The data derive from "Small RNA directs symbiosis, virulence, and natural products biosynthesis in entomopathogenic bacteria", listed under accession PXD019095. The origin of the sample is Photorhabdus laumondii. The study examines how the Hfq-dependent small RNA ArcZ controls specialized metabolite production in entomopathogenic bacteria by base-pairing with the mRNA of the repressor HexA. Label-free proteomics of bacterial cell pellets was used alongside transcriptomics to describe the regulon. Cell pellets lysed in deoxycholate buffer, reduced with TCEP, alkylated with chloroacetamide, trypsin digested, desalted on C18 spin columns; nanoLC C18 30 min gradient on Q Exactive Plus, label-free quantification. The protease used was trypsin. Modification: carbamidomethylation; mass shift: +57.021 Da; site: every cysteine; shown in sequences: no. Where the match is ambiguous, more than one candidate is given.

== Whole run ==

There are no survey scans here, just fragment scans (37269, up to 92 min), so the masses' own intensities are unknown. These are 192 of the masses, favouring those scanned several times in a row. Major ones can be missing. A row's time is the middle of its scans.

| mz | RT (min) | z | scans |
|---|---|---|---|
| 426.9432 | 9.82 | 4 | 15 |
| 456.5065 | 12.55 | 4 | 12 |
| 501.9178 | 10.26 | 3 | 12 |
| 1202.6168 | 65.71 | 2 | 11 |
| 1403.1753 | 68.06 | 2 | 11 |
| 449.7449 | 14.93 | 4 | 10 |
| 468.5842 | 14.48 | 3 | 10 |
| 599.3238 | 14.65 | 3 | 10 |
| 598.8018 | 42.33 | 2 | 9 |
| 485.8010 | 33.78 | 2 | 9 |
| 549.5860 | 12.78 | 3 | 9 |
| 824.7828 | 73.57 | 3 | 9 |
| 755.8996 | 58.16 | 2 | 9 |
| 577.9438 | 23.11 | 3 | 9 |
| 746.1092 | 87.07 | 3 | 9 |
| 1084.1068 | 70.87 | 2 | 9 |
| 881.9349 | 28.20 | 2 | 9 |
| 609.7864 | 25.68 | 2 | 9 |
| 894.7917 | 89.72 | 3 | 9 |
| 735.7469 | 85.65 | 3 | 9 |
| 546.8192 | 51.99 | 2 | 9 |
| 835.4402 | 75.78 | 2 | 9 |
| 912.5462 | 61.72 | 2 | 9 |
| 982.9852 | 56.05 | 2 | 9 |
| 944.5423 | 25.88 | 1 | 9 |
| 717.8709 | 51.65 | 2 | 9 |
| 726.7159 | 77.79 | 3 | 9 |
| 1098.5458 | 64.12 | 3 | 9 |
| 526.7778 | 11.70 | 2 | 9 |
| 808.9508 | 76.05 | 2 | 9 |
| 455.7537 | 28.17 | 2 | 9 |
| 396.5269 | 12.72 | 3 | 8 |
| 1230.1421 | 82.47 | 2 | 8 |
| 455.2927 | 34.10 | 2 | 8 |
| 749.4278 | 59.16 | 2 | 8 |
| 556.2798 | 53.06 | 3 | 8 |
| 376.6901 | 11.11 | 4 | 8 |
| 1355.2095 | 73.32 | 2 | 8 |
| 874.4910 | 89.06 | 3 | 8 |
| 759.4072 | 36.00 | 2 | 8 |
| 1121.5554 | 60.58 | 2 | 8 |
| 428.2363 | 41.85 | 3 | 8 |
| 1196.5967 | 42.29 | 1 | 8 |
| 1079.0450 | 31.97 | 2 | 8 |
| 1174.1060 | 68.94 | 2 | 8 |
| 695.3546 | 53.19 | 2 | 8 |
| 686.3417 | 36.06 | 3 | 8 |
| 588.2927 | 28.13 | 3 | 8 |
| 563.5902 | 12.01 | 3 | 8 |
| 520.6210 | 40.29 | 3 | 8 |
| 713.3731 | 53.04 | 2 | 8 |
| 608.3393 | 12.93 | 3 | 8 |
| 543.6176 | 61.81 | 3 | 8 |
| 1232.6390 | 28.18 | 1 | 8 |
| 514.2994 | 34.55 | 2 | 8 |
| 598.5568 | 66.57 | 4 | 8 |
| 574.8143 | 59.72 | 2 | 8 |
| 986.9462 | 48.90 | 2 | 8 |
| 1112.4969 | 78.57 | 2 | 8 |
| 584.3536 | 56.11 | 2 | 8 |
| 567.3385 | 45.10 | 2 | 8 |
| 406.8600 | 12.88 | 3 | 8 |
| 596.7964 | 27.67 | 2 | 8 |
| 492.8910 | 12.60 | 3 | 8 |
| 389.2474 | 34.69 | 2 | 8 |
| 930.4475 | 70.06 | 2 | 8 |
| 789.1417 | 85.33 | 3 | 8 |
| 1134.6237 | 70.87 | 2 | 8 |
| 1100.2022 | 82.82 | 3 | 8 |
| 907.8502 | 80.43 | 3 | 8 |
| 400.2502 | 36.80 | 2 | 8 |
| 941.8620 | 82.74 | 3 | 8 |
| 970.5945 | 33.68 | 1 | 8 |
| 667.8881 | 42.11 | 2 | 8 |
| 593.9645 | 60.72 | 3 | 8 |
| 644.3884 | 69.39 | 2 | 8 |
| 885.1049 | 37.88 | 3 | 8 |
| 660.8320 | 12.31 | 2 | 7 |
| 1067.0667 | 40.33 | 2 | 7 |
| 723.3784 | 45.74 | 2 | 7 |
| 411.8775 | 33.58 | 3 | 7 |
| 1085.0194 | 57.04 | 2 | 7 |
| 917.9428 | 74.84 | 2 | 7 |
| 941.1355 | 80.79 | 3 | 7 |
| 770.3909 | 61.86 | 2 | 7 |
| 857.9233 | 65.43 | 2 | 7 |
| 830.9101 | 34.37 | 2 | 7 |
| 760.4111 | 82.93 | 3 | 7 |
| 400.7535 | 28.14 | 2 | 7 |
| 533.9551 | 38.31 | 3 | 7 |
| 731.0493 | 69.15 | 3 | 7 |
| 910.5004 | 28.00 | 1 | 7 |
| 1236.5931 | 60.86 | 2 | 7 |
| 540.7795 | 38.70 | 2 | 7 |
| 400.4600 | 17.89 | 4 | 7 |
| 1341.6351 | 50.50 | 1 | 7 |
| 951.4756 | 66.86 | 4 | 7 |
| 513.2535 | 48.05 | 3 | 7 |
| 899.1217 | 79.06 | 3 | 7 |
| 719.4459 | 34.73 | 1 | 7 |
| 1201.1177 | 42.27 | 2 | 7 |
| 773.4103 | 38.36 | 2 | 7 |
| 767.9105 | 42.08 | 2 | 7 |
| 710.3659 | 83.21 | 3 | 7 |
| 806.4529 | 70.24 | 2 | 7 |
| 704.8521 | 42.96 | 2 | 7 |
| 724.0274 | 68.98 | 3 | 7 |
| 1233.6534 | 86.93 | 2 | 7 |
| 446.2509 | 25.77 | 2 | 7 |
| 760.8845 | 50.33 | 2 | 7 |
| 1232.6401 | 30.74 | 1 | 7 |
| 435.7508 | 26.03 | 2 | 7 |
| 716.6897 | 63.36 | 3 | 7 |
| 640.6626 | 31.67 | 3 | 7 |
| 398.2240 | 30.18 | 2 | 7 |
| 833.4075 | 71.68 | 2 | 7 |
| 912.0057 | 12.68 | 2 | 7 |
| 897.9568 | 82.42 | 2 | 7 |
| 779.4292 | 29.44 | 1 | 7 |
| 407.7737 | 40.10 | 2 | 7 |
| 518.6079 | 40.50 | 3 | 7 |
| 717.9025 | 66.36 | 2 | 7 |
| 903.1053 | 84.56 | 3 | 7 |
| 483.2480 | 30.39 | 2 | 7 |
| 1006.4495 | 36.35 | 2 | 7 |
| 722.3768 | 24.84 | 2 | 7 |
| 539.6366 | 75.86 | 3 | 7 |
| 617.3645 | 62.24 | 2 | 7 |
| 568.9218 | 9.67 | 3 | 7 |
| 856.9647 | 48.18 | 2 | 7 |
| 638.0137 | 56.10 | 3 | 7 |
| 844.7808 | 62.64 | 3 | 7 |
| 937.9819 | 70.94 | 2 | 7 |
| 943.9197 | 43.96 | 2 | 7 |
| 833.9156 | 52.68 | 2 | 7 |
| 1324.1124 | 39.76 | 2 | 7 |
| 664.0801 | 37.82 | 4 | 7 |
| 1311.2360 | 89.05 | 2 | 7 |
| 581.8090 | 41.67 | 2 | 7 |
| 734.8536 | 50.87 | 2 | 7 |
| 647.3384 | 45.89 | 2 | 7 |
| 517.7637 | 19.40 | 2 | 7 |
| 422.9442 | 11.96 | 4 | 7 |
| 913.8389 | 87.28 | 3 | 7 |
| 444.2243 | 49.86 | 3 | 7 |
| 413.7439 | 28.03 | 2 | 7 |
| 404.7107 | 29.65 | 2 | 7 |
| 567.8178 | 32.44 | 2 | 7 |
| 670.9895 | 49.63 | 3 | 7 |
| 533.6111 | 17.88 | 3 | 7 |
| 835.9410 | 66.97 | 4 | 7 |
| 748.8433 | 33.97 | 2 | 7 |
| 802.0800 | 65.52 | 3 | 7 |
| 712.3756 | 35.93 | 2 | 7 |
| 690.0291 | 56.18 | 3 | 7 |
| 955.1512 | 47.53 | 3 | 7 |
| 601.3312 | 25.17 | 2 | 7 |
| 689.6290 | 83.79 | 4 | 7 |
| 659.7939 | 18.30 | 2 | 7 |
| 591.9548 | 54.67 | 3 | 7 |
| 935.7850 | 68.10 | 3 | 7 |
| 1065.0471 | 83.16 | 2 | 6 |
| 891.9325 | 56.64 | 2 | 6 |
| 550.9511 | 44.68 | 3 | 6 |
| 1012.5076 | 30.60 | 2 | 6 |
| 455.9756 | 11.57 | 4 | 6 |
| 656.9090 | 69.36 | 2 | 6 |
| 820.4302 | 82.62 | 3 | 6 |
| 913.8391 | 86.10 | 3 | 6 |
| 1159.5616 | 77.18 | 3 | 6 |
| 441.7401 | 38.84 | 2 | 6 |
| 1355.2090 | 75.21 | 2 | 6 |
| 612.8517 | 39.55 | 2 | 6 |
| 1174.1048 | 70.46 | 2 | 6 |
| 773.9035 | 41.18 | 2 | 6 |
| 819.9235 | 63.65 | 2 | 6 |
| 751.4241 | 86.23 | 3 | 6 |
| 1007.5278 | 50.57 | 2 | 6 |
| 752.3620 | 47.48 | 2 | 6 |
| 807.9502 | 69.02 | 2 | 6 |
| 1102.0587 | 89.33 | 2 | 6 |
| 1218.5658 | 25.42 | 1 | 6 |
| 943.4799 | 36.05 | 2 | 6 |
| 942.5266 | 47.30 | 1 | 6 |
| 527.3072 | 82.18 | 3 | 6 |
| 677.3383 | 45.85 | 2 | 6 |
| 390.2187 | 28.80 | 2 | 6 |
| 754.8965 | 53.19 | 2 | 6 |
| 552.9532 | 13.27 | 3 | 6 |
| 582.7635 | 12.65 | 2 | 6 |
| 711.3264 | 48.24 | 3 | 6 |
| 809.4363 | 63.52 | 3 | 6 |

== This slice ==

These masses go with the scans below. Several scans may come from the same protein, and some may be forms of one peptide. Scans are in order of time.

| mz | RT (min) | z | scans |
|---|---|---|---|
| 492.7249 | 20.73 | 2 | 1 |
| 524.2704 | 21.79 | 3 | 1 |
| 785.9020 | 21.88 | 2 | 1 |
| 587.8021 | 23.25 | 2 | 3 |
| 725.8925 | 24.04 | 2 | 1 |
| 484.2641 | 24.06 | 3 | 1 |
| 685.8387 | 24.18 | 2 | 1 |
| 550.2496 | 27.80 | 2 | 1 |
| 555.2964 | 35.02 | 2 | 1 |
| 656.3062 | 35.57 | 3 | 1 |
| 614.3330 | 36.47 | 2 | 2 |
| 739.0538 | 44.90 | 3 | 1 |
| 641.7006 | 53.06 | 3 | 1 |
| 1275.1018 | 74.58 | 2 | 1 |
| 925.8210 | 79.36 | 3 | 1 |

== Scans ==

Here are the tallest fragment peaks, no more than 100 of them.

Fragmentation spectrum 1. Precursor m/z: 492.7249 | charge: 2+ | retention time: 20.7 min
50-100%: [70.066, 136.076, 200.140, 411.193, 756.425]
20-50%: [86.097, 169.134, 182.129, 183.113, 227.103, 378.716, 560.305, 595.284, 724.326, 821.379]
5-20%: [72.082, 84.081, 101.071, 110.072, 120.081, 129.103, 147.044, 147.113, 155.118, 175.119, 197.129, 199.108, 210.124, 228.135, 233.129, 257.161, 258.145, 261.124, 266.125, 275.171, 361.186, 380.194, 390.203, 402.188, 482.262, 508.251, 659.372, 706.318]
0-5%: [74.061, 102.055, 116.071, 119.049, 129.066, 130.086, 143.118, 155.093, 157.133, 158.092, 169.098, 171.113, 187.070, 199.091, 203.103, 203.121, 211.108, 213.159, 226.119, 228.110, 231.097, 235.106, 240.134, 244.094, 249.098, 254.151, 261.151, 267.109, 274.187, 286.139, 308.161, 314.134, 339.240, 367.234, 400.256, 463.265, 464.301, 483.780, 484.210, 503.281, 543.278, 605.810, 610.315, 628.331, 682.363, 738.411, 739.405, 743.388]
Possible identities:
- YPESFGER, 99%
Ion assignments: {"411.193": "y7^2", "70.066": "imm. P", "136.076": "imm. Y", "724.326": "y6", "595.284": "y5", "821.379": "y7", "227.103": "internal-PE", "199.108": "internal-PE-28", "233.129": "a2", "402.188": "y7-18^2", "175.119": "y1", "508.251": "y4", "361.186": "y3", "261.124": "b2", "706.318": "y6-18", "120.081": "imm. F", "314.134": "internal-PES", "102.055": "imm. E", "484.210": "precursor-17^2", "158.092": "y1-17", "187.070": "internal-GE", "235.106": "internal-SF", "228.110": "internal-PE M+1"}

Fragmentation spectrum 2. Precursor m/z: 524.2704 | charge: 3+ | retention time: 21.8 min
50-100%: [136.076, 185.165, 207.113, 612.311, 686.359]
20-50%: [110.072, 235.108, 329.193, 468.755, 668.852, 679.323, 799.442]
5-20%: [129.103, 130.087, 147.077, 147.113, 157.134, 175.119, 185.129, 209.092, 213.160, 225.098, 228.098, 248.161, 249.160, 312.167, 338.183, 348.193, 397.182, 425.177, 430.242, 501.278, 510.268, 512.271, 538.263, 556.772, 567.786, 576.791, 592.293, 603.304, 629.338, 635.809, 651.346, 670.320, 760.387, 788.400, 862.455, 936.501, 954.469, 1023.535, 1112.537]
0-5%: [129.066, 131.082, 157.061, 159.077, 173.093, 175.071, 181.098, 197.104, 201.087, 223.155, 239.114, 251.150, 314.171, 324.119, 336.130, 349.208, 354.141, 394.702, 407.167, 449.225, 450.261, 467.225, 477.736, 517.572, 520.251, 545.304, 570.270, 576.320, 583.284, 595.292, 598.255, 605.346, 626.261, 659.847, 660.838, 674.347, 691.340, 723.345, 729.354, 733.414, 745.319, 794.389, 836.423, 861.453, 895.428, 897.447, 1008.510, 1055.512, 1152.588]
Possible identities:
- AYIAESHLGQATPGR, 99%
Ion assignments: {"207.113": "a2", "136.076": "imm. Y", "686.359": "y7", "612.311": "y12^2", "235.108": "b2", "668.852": "y13^2", "799.442": "y8", "329.193": "y3", "110.072": "imm. H", "468.755": "y9^2", "512.271": "y10^2", "501.278": "y5", "157.134": "internal-IA-28", "576.791": "y11^2", "185.129": "internal-IA", "425.177": "internal-AESH", "430.242": "y4", "225.098": "internal-SH", "175.119": "y1", "603.304": "y12-18^2", "629.338": "y6", "936.501": "y9", "348.193": "b3", "1023.535": "y10", "312.167": "y3-17", "338.183": "internal-SHL", "567.786": "y11-18^2", "659.847": "y13-18^2", "251.150": "internal-HL", "354.141": "internal-ESH", "201.087": "internal-AE", "467.225": "internal-ESHL", "223.155": "internal-HL-28", "173.093": "internal-AT", "197.104": "internal-SH-28", "336.130": "internal-ESH-18", "314.171": "internal-IAE"}

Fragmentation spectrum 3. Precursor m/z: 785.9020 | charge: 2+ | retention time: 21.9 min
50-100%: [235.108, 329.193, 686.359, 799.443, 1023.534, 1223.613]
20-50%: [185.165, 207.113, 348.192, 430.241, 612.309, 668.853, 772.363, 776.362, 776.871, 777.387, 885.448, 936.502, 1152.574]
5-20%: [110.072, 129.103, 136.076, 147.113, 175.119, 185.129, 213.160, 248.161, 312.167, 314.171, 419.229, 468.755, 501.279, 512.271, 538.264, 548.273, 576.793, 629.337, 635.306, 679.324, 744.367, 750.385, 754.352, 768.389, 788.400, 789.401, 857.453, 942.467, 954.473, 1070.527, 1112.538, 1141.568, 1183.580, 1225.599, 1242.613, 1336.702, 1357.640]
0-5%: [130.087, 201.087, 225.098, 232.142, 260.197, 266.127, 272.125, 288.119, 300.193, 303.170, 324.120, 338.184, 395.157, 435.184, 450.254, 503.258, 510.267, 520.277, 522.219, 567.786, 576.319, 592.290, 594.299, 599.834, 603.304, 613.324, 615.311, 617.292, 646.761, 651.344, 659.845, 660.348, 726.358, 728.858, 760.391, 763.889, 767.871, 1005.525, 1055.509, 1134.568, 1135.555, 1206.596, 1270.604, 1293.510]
Same neutral mass as scan 2, in a different charge state and at about the same time. The peaks in common include that scan's y8, y9, y9^2, y10, y10^2, y11^2, y12^2 and y13^2.
Possible identities:
- AYIAESHLGQATPGR, 99%
Ion assignments: {"686.359": "y7", "235.108": "b2", "329.193": "y3", "1223.613": "y12", "1023.534": "y10", "799.443": "y8", "612.309": "y12^2", "936.502": "y9", "348.192": "b3", "1152.574": "y11", "668.853": "y13^2", "207.113": "a2", "777.387": "precursor-17^2", "885.448": "b8", "772.363": "b7", "430.241": "y4", "512.271": "y10^2", "501.279": "y5", "419.229": "b4", "468.755": "y9^2", "110.072": "imm. H", "754.352": "b7-18", "175.119": "y1", "576.793": "y11^2", "136.076": "imm. Y", "312.167": "y3-17", "1336.702": "y13", "744.367": "a7", "750.385": "y14^2", "629.337": "y6", "1242.613": "b12", "1070.527": "b10", "857.453": "a8", "1141.568": "b11", "548.273": "b5", "942.467": "b9", "635.306": "b6", "314.171": "internal-IAE", "185.129": "internal-IA", "603.304": "y12-18^2", "520.277": "a5", "660.348": "y13-18^2 M+1", "617.292": "b6-18", "225.098": "internal-SH", "1206.596": "y12-17", "659.845": "y13-18^2", "1005.525": "y10-18", "201.087": "internal-AE", "338.184": "internal-SHL", "232.142": "y2", "567.786": "y11-18^2", "288.119": "internal-AES", "1134.568": "y11-18", "1135.555": "y11-17"}

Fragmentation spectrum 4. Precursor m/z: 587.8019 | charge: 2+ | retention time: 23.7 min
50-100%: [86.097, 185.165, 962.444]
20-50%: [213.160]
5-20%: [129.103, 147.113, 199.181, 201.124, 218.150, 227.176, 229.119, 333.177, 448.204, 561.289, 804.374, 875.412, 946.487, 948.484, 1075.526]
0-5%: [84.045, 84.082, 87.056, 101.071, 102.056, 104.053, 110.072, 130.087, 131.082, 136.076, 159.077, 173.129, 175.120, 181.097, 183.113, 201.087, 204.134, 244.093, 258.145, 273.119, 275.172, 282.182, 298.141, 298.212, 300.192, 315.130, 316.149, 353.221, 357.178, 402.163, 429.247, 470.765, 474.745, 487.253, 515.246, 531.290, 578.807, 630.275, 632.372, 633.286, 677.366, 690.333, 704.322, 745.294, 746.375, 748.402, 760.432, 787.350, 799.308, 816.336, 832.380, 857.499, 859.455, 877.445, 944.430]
Possible identities:
- VISANELDDAK, 99%
Ion assignments: {"185.165": "a2", "86.097": "imm. L/I", "962.444": "y9", "213.160": "b2", "201.124": "y2-17", "804.374": "y7", "875.412": "y8", "561.289": "y5", "218.150": "y2", "448.204": "y4", "129.103": "y1-18", "333.177": "y3", "1075.526": "y10", "147.113": "y1", "690.333": "y6", "402.163": "internal-SANE", "131.082": "internal-SA-28", "84.082": "imm. K-17", "300.192": "b3", "244.093": "internal-NE", "159.077": "internal-SA", "944.430": "y9-18", "282.182": "b3-18", "130.087": "y1-17", "316.149": "y3-17", "84.045": "imm. E-18", "102.056": "imm. E", "87.056": "imm. N", "787.350": "y7-17", "273.119": "internal-SAN", "357.178": "internal-NEL", "353.221": "b4-18", "315.130": "internal-ANE"}
Further peaks fit a co-eluting peptide: VESLLNDEQK/2 at m/z 587.80, with b2 229.119, y2 275.172, y5 633.286, y6 746.375, y7 859.455, y8 946.487

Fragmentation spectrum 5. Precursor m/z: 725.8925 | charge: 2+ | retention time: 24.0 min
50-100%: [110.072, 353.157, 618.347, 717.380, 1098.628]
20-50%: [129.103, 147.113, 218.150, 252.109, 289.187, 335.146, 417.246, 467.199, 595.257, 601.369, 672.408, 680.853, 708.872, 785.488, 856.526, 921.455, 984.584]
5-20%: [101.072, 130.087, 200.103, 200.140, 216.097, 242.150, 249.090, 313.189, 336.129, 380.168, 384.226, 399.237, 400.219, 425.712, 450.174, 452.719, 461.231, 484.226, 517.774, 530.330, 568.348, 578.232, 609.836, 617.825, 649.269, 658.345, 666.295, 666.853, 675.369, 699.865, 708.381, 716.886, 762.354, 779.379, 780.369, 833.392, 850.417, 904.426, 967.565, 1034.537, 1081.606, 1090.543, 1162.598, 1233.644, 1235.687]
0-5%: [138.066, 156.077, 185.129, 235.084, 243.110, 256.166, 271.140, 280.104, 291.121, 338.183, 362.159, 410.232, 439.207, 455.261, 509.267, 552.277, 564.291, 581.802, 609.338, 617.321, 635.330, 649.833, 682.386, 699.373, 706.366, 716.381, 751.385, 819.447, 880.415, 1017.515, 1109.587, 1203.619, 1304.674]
Possible identities:
- TNHNQALAALQAAK, 99%
Ion assignments: {"618.347": "y12^2", "717.380": "precursor-17^2", "110.072": "imm. H", "353.157": "b3", "1098.628": "y11", "856.526": "y9", "289.187": "y3", "218.150": "y2", "672.408": "y7", "921.455": "b9", "147.113": "y1", "984.584": "y10", "785.488": "y8", "129.103": "y1-18", "252.109": "internal-NH", "467.199": "b4", "417.246": "y4", "335.146": "b3-18", "595.257": "b5", "601.369": "y6", "779.379": "b7", "850.417": "b8", "530.330": "y5", "666.295": "b6", "130.087": "y1-17", "461.231": "b9^2", "716.886": "precursor-18^2", "1034.537": "b10", "336.129": "b3-17", "609.836": "y12-17^2", "675.369": "y13^2", "967.565": "y10-17", "101.072": "imm. Q", "400.219": "y4-17", "904.426": "b9-17", "452.719": "b9-17^2", "517.774": "b10^2", "242.150": "internal-LQ", "578.232": "b5-17", "833.392": "b8-17", "450.174": "b4-17", "313.189": "internal-QAL", "649.269": "b6-17", "399.237": "y4-18", "425.712": "b8^2", "780.369": "b7 M+1", "1233.644": "b12", "1081.606": "y11-17", "1162.598": "b11", "666.853": "y13-17^2", "1235.687": "y12", "380.168": "internal-HNQ", "762.354": "b7-17", "617.825": "b12^2 M+1", "384.226": "internal-QALA", "200.103": "internal-QA", "216.097": "b2", "200.140": "y2-18", "243.110": "internal-NQ", "1304.674": "b13", "271.140": "internal-QAA", "439.207": "a4", "617.321": "b12^2", "751.385": "a7", "581.802": "b11^2", "256.166": "internal-ALA", "1017.515": "b10-17", "185.129": "internal-AL"}

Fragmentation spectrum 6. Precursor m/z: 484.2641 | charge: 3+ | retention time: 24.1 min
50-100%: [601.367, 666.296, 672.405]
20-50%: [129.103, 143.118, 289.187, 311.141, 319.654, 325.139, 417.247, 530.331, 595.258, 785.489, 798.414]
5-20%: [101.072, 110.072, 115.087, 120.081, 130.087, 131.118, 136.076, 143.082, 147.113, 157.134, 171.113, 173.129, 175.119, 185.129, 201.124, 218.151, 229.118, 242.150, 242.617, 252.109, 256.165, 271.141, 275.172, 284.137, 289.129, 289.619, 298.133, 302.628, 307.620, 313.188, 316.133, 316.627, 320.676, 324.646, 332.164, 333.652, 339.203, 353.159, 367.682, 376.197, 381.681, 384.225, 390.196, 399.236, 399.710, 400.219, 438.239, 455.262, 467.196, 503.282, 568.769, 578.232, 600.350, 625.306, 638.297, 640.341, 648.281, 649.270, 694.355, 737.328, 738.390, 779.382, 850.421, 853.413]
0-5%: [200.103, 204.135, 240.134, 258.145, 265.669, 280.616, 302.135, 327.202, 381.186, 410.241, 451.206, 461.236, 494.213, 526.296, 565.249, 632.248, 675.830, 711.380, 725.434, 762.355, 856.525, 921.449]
Same neutral mass as scan 5, in a different charge state and at about the same time. Recurring here: that scan's y2, y3, y4, y5, y6, y7, y8 and y9.
Possible identities:
- TNHNQALAALQAAK, 99%
Ion assignments: {"672.405": "y7", "666.296": "b6", "601.367": "y6", "530.331": "y5", "289.187": "y3", "785.489": "y8", "595.258": "b5", "129.103": "y1-18", "417.247": "y4", "325.139": "b6-17^2", "649.270": "b6-17", "147.113": "y1", "313.188": "internal-QAL", "333.652": "b6^2", "157.134": "internal-AL-28", "384.225": "internal-QALA", "400.219": "y4-17", "110.072": "imm. H", "298.133": "b5^2", "390.196": "b7^2", "324.646": "b6-18^2", "185.129": "internal-AL", "242.150": "internal-LQ", "467.196": "b4", "779.382": "b7", "218.151": "y2", "101.072": "imm. Q", "256.165": "internal-ALA", "201.124": "y2-17", "130.087": "y1-17", "399.236": "y4-18", "143.082": "internal-AA", "289.619": "b5-17^2", "289.129": "b5-18^2", "252.109": "internal-NH", "353.159": "b3", "115.087": "internal-AA-28", "638.297": "a6", "381.681": "b7-17^2", "271.141": "internal-QAA", "648.281": "b6-18", "578.232": "b5-17", "850.421": "b8", "381.186": "b7-18^2", "200.103": "internal-QA", "461.236": "b9^2", "327.202": "internal-ALAA", "451.206": "internal-HNQA", "762.355": "b7-17", "494.213": "internal-NHNQ", "265.669": "y5^2", "921.449": "b9", "856.525": "y9"}

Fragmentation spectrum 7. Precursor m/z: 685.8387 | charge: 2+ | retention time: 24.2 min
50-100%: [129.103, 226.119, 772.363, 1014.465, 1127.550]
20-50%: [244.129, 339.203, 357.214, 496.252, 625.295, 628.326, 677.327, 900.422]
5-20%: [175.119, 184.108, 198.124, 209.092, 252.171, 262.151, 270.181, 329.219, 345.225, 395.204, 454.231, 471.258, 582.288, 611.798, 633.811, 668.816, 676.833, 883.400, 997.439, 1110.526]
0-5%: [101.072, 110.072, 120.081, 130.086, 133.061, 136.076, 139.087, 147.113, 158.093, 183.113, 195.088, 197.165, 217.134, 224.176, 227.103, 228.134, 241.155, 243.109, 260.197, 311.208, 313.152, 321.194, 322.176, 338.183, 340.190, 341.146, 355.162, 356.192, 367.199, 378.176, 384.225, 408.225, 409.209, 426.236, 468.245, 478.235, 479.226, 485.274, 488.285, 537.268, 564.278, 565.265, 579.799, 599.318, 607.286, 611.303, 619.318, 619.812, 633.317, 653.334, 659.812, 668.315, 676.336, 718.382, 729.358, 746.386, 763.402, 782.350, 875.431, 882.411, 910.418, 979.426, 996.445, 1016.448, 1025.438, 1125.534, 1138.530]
Possible identities:
- DKLNQFETGYR, 99%
Ion assignments: {"1014.465": "y8", "1127.550": "y9", "772.363": "y6", "226.119": "b2-18", "244.129": "b2", "677.327": "precursor-17^2", "900.422": "y7", "357.214": "b3", "339.203": "b3-18", "625.295": "y5", "496.252": "y4", "628.326": "y10^2", "175.119": "y1", "676.833": "precursor-18^2", "997.439": "y8-17", "395.204": "y3", "471.258": "b4", "883.400": "y7-17", "329.219": "a3", "454.231": "b4-17", "1110.526": "y9-17", "582.288": "b5-17", "227.103": "b2-17", "882.411": "y7-18", "599.318": "b5", "101.072": "imm. Q", "564.278": "y9^2", "340.190": "b3-17", "120.081": "imm. F", "136.076": "imm. Y", "228.134": "internal-LN", "158.093": "y1-17", "619.812": "y10-17^2", "243.109": "internal-NQ", "607.286": "y5-18", "478.235": "y4-18", "356.192": "internal-LNQ", "746.386": "b6", "875.431": "b7", "338.183": "y2", "479.226": "y4-17", "729.358": "b6-17", "718.382": "a6", "378.176": "y3-17", "313.152": "y5^2", "619.318": "y10-18^2"}

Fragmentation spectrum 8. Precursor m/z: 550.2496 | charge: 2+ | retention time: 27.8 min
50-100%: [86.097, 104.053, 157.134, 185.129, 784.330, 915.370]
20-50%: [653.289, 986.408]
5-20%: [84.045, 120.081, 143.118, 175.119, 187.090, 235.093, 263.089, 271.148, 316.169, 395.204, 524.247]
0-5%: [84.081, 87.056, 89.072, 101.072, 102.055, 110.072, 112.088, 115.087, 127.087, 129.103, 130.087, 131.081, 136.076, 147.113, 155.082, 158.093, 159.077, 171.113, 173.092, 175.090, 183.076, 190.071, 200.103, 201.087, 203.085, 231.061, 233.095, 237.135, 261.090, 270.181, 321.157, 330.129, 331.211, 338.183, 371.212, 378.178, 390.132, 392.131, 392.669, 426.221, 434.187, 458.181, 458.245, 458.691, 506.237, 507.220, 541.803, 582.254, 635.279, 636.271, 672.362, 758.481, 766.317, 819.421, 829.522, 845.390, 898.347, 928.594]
Possible identities:
- LAMMEEGYR, 99%
Ion assignments: {"86.097": "imm. L/I", "157.134": "a2", "915.370": "y7", "185.129": "b2", "104.053": "imm. M", "784.330": "y6", "653.289": "y5", "986.408": "y8", "524.247": "y4", "395.204": "y3", "235.093": "internal-MM-28", "175.119": "y1", "316.169": "b3", "263.089": "internal-MM", "84.045": "imm. E-18", "175.090": "internal-AM-28", "203.085": "internal-AM", "158.093": "y1-17", "102.055": "imm. E", "136.076": "imm. Y", "261.090": "internal-ME", "635.279": "y5-18", "338.183": "y2", "392.669": "y6^2", "392.131": "internal-MME", "378.178": "y3-17", "506.237": "y4-18", "321.157": "y2-17", "507.220": "y4-17", "390.132": "internal-MEE", "112.088": "imm. R-17", "898.347": "y7-17", "233.095": "internal-ME-28", "766.317": "y6-18"}

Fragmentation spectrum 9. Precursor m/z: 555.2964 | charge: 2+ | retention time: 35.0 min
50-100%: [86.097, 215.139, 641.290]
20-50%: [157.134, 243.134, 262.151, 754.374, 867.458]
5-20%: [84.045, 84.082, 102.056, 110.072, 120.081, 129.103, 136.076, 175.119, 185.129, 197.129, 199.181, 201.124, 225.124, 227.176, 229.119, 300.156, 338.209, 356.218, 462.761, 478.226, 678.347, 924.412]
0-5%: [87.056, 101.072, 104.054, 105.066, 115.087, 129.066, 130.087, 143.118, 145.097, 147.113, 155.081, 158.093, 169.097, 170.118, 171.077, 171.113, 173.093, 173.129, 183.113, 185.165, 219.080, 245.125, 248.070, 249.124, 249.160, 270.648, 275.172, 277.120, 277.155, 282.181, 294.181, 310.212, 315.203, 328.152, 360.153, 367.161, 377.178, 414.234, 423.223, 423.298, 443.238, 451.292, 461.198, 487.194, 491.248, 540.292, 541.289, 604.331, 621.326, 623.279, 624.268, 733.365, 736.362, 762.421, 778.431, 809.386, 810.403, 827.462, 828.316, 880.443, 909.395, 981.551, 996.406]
Possible identities:
- EILLYTDSR, 99%
Ion assignments: {"86.097": "imm. L/I", "215.139": "a2", "641.290": "y5", "262.151": "y2", "754.374": "y6", "867.458": "y7", "243.134": "b2", "478.226": "y4", "199.181": "internal-IL-28", "338.209": "b3-18", "356.218": "b3", "136.076": "imm. Y", "227.176": "internal-IL", "102.056": "a1", "175.119": "y1", "84.045": "imm. E-18", "225.124": "b2-18", "377.178": "y3", "249.160": "internal-LY-28", "623.279": "y5-18", "624.268": "y5-17", "158.093": "y1-17", "277.155": "internal-LY", "245.125": "y2-17", "360.153": "y3-17", "451.292": "b4-18", "461.198": "y4-17", "736.362": "y6-18"}

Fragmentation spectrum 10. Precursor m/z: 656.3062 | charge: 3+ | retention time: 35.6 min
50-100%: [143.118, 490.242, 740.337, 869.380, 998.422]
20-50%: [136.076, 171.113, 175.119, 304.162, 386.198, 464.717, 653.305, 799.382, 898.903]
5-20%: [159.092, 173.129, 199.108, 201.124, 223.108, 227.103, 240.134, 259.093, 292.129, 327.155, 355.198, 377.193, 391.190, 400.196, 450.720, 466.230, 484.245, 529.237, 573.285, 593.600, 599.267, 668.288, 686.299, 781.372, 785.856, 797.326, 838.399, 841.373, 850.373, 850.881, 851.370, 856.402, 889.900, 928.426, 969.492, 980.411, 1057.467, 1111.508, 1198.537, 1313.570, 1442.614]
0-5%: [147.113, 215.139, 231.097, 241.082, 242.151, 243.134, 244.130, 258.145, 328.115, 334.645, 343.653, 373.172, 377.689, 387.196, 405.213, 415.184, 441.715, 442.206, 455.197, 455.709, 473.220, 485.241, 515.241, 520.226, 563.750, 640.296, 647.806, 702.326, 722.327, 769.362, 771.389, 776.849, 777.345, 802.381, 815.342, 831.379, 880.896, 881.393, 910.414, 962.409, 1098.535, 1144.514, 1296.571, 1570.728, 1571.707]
Possible identities:
- GLPEKEDSLEESYWER, 99%
Ion assignments: {"143.118": "a2", "740.337": "y5", "869.380": "y6", "490.242": "y3", "998.422": "y7", "898.903": "y14^2", "653.305": "y4", "175.119": "y1", "136.076": "imm. Y", "304.162": "y2", "171.113": "b2", "785.856": "y12^2", "686.299": "internal-PEKEDS", "227.103": "internal-PE", "355.198": "internal-PEK", "599.267": "internal-PEKED", "1442.614": "y11", "851.370": "y6-18", "1313.570": "y10", "980.411": "y7-18", "856.402": "b8", "159.092": "imm. W", "1198.537": "y9", "199.108": "internal-PE-28", "484.245": "internal-PEKE", "240.134": "internal-EK-18", "1111.508": "y8", "889.900": "y14-18^2", "850.881": "y13^2 M+1", "173.129": "internal-SL-28", "838.399": "b8-18", "850.373": "y13^2", "969.492": "b9", "201.124": "internal-SL", "327.155": "y4^2", "841.373": "y13-18^2", "259.093": "internal-EE", "241.082": "internal-EE-18", "243.134": "internal-LE", "1098.535": "b10", "777.345": "y12-17^2", "473.220": "y3-17", "215.139": "internal-LE-28", "373.172": "internal-KED", "231.097": "internal-EE-28", "258.145": "internal-EK", "776.849": "y12-18^2", "485.241": "internal-PEKE M+1", "722.327": "y5-18"}

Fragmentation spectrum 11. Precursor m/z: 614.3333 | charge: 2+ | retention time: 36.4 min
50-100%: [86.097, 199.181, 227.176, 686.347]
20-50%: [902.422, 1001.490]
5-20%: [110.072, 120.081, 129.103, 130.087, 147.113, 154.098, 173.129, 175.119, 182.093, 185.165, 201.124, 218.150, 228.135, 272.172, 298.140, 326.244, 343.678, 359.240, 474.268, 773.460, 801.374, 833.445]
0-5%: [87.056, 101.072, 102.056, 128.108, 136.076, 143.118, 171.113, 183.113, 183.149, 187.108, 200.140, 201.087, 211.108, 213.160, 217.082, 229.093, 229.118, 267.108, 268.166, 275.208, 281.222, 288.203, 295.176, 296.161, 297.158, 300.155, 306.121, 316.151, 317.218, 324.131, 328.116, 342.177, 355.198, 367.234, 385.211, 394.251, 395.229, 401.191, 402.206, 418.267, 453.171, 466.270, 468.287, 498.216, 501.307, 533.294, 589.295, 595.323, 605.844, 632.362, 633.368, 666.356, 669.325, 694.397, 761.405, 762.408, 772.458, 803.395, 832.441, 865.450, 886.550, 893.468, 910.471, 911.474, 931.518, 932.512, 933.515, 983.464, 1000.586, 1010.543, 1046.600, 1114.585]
Possible identities:
- IIVTDPDDALR, 99%
Ion assignments: {"86.097": "imm. L/I", "199.181": "a2", "686.347": "y6", "227.176": "b2", "1001.490": "y9", "902.422": "y8", "801.374": "y7", "359.240": "y3", "474.268": "y4", "201.124": "internal-VT", "175.119": "y1", "185.165": "internal-IV-28", "343.678": "y6^2", "326.244": "b3", "173.129": "internal-VT-28", "298.140": "internal-VTD-18", "213.160": "internal-IV", "183.113": "internal-VT-18", "316.151": "internal-VTD", "1114.585": "y10", "217.082": "internal-TD", "300.155": "internal-DAL", "589.295": "y5", "669.325": "y6-17", "288.203": "y2", "401.191": "y7^2", "328.116": "internal-DPD"}

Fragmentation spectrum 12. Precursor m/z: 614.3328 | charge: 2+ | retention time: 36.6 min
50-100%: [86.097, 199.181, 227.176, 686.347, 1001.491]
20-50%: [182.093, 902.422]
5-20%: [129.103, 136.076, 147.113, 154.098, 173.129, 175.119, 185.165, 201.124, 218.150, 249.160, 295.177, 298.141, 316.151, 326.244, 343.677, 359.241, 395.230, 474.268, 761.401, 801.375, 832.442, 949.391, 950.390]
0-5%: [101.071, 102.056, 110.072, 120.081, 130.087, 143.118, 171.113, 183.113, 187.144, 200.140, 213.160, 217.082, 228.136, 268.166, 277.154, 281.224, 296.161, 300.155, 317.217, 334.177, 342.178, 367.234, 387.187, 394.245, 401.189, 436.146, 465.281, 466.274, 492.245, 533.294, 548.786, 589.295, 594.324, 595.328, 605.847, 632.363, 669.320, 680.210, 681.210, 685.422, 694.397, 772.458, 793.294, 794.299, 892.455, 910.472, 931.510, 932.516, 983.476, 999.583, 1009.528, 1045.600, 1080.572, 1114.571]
The same precursor as scan 11 and at about the same time. The peaks in common include that scan's y5, y6, y6^2, y7, y7^2, y8, y9 and y10.
Possible identities:
- IIVTDPDDALR, 99%
Ion assignments: {"86.097": "imm. L/I", "686.347": "y6", "199.181": "a2", "227.176": "b2", "1001.491": "y9", "902.422": "y8", "801.375": "y7", "474.268": "y4", "359.241": "y3", "175.119": "y1", "185.165": "internal-IV-28", "201.124": "internal-VT", "326.244": "b3", "173.129": "internal-VT-28", "316.151": "internal-VTD", "343.677": "y6^2", "298.141": "internal-VTD-18", "213.160": "internal-IV", "1114.571": "y10", "183.113": "internal-VT-18", "401.189": "y7^2", "669.320": "y6-17", "217.082": "internal-TD", "492.245": "y9-18^2", "300.155": "internal-DAL", "589.295": "y5", "983.476": "y9-18", "548.786": "y10-18^2"}

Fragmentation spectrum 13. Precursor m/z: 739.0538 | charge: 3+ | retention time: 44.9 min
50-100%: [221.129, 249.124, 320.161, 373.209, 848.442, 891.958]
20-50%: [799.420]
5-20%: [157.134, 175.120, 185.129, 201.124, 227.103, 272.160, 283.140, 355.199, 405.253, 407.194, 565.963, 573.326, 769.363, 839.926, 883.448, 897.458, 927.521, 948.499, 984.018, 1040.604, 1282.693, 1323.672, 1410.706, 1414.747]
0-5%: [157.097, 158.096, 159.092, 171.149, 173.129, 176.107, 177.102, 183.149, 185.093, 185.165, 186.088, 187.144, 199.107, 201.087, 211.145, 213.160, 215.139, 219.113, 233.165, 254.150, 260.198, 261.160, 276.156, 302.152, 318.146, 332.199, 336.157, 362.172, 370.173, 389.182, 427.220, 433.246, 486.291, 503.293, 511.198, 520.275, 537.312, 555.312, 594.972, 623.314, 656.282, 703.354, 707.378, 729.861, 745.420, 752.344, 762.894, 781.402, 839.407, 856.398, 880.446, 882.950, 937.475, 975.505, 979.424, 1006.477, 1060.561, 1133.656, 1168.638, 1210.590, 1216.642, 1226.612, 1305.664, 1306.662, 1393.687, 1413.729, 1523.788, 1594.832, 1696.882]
Possible identities:
- TFAISPGQMNQLKPESIPEK, 99%
Ion assignments: {"221.129": "a2", "373.209": "y3", "249.124": "b2", "848.442": "y15^2", "320.161": "b3", "891.958": "y16^2", "799.420": "y7", "984.018": "y18^2", "227.103": "internal-PE", "157.134": "internal-AI-28", "927.521": "y8", "948.499": "y17^2", "185.129": "internal-AI", "201.124": "internal-IS", "272.160": "internal-AIS", "283.140": "internal-PGQ", "839.926": "y15-17^2", "883.448": "y16-17^2", "405.253": "a4", "573.326": "y5", "1040.604": "y9", "1282.693": "y11", "355.199": "y3-18", "555.312": "y5-18", "433.246": "b4", "199.107": "internal-PE-28", "219.113": "internal-FA", "707.378": "y12^2", "520.275": "b5", "882.950": "y16-18^2", "276.156": "y2", "370.173": "internal-SPGQ", "157.097": "internal-SP-28", "186.088": "internal-GQ", "427.220": "internal-PESI", "656.282": "internal-PGQMNQ", "173.129": "internal-IS-28", "158.096": "internal-GQ-28", "183.149": "internal-IP-28", "185.093": "internal-SP", "302.152": "b3-18", "1523.788": "y13-18", "486.291": "y4", "211.145": "internal-IP", "762.894": "y13-17^2", "975.505": "y18-17^2", "332.199": "internal-FAI", "254.150": "internal-AIS-18"}

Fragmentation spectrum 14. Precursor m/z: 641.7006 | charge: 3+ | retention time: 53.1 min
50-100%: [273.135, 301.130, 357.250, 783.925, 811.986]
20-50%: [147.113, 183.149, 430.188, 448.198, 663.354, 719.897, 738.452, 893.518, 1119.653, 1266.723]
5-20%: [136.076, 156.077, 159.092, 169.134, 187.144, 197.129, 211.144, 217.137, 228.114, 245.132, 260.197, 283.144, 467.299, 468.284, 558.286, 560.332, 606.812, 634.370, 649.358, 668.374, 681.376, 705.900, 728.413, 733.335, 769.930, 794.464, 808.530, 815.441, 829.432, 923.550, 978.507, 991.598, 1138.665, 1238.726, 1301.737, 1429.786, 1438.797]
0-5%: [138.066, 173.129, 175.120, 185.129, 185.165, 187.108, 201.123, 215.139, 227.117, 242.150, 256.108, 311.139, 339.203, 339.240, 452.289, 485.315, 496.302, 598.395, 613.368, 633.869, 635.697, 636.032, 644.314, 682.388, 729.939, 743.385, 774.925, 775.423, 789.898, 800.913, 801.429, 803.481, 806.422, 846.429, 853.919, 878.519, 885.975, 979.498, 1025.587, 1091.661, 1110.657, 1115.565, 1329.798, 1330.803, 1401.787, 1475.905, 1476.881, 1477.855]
Possible identities:
- HYFPVSLRDPLLQPIK, 99%
Ion assignments: {"301.130": "b2", "357.250": "y3", "811.986": "y14^2", "783.925": "b13^2", "663.354": "b11^2", "430.188": "b3-18", "893.518": "y15^2", "738.452": "y13^2", "147.113": "y1", "719.897": "b12^2", "183.149": "internal-PL-28", "448.198": "b3", "808.530": "y7", "211.144": "internal-PL", "558.286": "b9^2", "169.134": "internal-PV-28", "136.076": "imm. Y", "468.284": "y4-17", "606.812": "b10^2", "260.197": "y2", "217.137": "internal-FP-28", "283.144": "internal-YF-28", "245.132": "internal-FP", "668.374": "internal-PVSLRD", "197.129": "internal-PV", "467.299": "y4-18", "1438.797": "b12", "923.550": "y8", "636.032": "precursor-18^3 M+1", "311.139": "internal-YF", "242.150": "internal-LQ", "339.203": "internal-LQP", "775.423": "b13-18^2 M+1", "635.697": "precursor-18^3", "452.289": "internal-PLLQ", "339.240": "y3-18", "1475.905": "y13", "729.939": "y13-17^2", "598.395": "y5", "774.925": "b13-18^2", "201.123": "internal-SL", "173.129": "internal-SL-28", "644.314": "b5", "187.108": "internal-VS", "1115.565": "b9"}

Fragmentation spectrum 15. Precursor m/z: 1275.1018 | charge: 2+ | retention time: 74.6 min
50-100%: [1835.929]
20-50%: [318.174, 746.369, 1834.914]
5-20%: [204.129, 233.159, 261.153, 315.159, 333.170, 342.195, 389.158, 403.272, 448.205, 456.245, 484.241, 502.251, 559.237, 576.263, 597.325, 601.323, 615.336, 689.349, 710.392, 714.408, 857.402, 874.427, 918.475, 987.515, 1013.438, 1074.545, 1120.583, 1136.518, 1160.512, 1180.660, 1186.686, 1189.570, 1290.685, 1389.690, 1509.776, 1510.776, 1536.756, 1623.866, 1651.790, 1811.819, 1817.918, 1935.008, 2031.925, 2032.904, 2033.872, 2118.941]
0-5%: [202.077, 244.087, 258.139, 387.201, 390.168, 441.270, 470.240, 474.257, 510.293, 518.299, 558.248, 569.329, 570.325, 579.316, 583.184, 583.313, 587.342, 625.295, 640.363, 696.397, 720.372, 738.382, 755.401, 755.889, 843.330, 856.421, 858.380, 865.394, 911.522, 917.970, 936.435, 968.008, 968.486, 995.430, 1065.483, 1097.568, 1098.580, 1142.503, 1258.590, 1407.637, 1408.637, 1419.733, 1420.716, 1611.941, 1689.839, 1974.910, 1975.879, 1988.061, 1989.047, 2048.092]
Possible identities:
- FLGLSGYCDFISDSIQGLQDEGK, 99%
Ion assignments: {"746.369": "y7", "1074.545": "y10", "1389.690": "y13", "857.402": "y8-17", "874.427": "y8", "576.263": "y5", "448.205": "y4", "1811.819": "y16", "2032.904": "y18 M+1", "1189.570": "y11", "1536.756": "y14", "1651.790": "y15", "2031.925": "y18", "2118.941": "y19", "987.515": "y9", "1013.438": "b9", "559.237": "y5-17", "1136.518": "y21-17^2", "1160.512": "b10", "710.392": "a7", "689.349": "y6", "738.382": "b7", "856.421": "y8-18", "1258.590": "y12-18", "1142.503": "b10-18", "995.430": "b9-18", "558.248": "y5-18", "518.299": "b5", "720.372": "b7-18"}
Further peaks fit a co-eluting peptide: SSVDILVPDLPESVADATVAVWHK/2 at m/z 1274.67, with b5 502.251, y4 569.329, b6 615.336, y5 640.363, b7 714.408, y8 911.522, y10 1097.568, y14 1509.776, y17 1834.914

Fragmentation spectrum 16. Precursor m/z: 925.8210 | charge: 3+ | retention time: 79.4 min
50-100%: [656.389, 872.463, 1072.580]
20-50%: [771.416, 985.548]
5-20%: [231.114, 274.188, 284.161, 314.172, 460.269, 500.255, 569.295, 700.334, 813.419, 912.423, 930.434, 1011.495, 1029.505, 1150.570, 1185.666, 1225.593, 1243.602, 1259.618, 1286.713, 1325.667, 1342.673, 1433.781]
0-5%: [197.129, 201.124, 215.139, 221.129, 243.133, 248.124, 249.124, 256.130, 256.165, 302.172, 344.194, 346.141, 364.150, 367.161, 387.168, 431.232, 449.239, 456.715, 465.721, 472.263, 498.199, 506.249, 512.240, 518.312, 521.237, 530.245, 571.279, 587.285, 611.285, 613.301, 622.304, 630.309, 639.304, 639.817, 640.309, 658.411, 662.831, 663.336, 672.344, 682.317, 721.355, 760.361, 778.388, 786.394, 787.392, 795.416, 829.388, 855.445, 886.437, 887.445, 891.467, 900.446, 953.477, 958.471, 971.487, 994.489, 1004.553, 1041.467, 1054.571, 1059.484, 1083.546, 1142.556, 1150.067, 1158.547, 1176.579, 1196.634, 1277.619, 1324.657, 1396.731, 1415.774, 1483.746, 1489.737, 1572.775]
Possible identities:
- AIEPGTMLSAGNTVFTLSLTDPVWVR, 99%
Ion assignments: {"656.389": "y5", "1072.580": "y9", "872.463": "y7", "771.416": "y6", "985.548": "y8", "1433.781": "y12", "314.172": "b3", "1185.666": "y10", "1286.713": "y11", "813.419": "b8", "700.334": "b7", "460.269": "y3", "1243.602": "b13", "1342.673": "b14", "274.188": "y2", "284.161": "internal-TLS-18", "500.255": "internal-PGTML", "1325.667": "b14-18 M+1", "231.114": "internal-FT-18", "1225.593": "b13-18", "569.295": "b6", "201.124": "internal-LS", "249.124": "internal-FT", "900.446": "b9", "1054.571": "y9-18", "215.139": "internal-TL", "1324.657": "b14-18", "1415.774": "y12-18", "971.487": "b10", "682.317": "b7-18", "672.344": "a7", "1489.737": "b15", "387.168": "internal-PGTM", "1142.556": "b12", "256.130": "internal-PGT", "587.285": "internal-PGTMLS", "221.129": "internal-FT-28", "1572.775": "b16-18", "953.477": "b10-18", "302.172": "internal-TLS", "449.239": "internal-TVFT", "243.133": "internal-IE", "855.445": "y7-17", "197.129": "internal-PV", "795.416": "b8-18"}

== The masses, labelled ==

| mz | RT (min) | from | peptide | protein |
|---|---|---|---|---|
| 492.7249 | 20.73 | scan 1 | YPESFGER | Toxin-antitoxin system HicB family antitoxin (A0A6L9JRP4) |
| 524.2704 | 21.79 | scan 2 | AYIAESHLGQATPGR | hlyD |
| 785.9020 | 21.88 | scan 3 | AYIAESHLGQATPGR | hlyD |
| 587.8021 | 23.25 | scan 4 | VISANELDDAK | hlyD |
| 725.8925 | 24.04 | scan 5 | TNHNQALAALQAAK | hlyD |
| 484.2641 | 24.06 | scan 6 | TNHNQALAALQAAK | hlyD |
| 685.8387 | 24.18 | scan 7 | DKLNQFETGYR | hlyD |
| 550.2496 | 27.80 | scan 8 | LAMMEEGYR | hlyD |
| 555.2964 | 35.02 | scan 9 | EILLYTDSR | hlyD |
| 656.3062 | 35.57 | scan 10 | GLPEKEDSLEESYWER | gsk |
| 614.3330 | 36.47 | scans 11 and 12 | IIVTDPDDALR | hlyD |
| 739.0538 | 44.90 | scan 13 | TFAISPGQMNQLKPESIPEK | gsk |
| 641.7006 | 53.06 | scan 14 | HYFPVSLRDPLLQPIK | gsk |
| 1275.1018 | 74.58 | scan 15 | FLGLSGYCDFISDSIQGLQDEGK | Toxin-antitoxin system HicB family antitoxin (A0A6L9JRP4) |
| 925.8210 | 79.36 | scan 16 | AIEPGTMLSAGNTVFTLSLTDPVWVR | hlyD |

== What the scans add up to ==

- Scans 1 and 15: 2 peptides of Toxin-antitoxin system HicB family antitoxin (GPY51_16685, A0A6L9JRP4). These scans cover residues 31-53 and 84-91 of its 118 residues.
- Scans 2, 3, 4, 5, 6, 7, 8, 9, 11, 12 and 16: 8 peptides of Secretion protein HlyD (hlyD, A0A6L9JFD2). These scans cover residues 98-106, 142-177, 219-268 and 306-316 of its 330 residues.
- Scans 10, 13 and 14: 3 peptides of Guanosine-inosine kinase (gsk, A0A6L9JSE3). These scans cover residues 11-26, 165-184 and 421-436 of its 436 residues.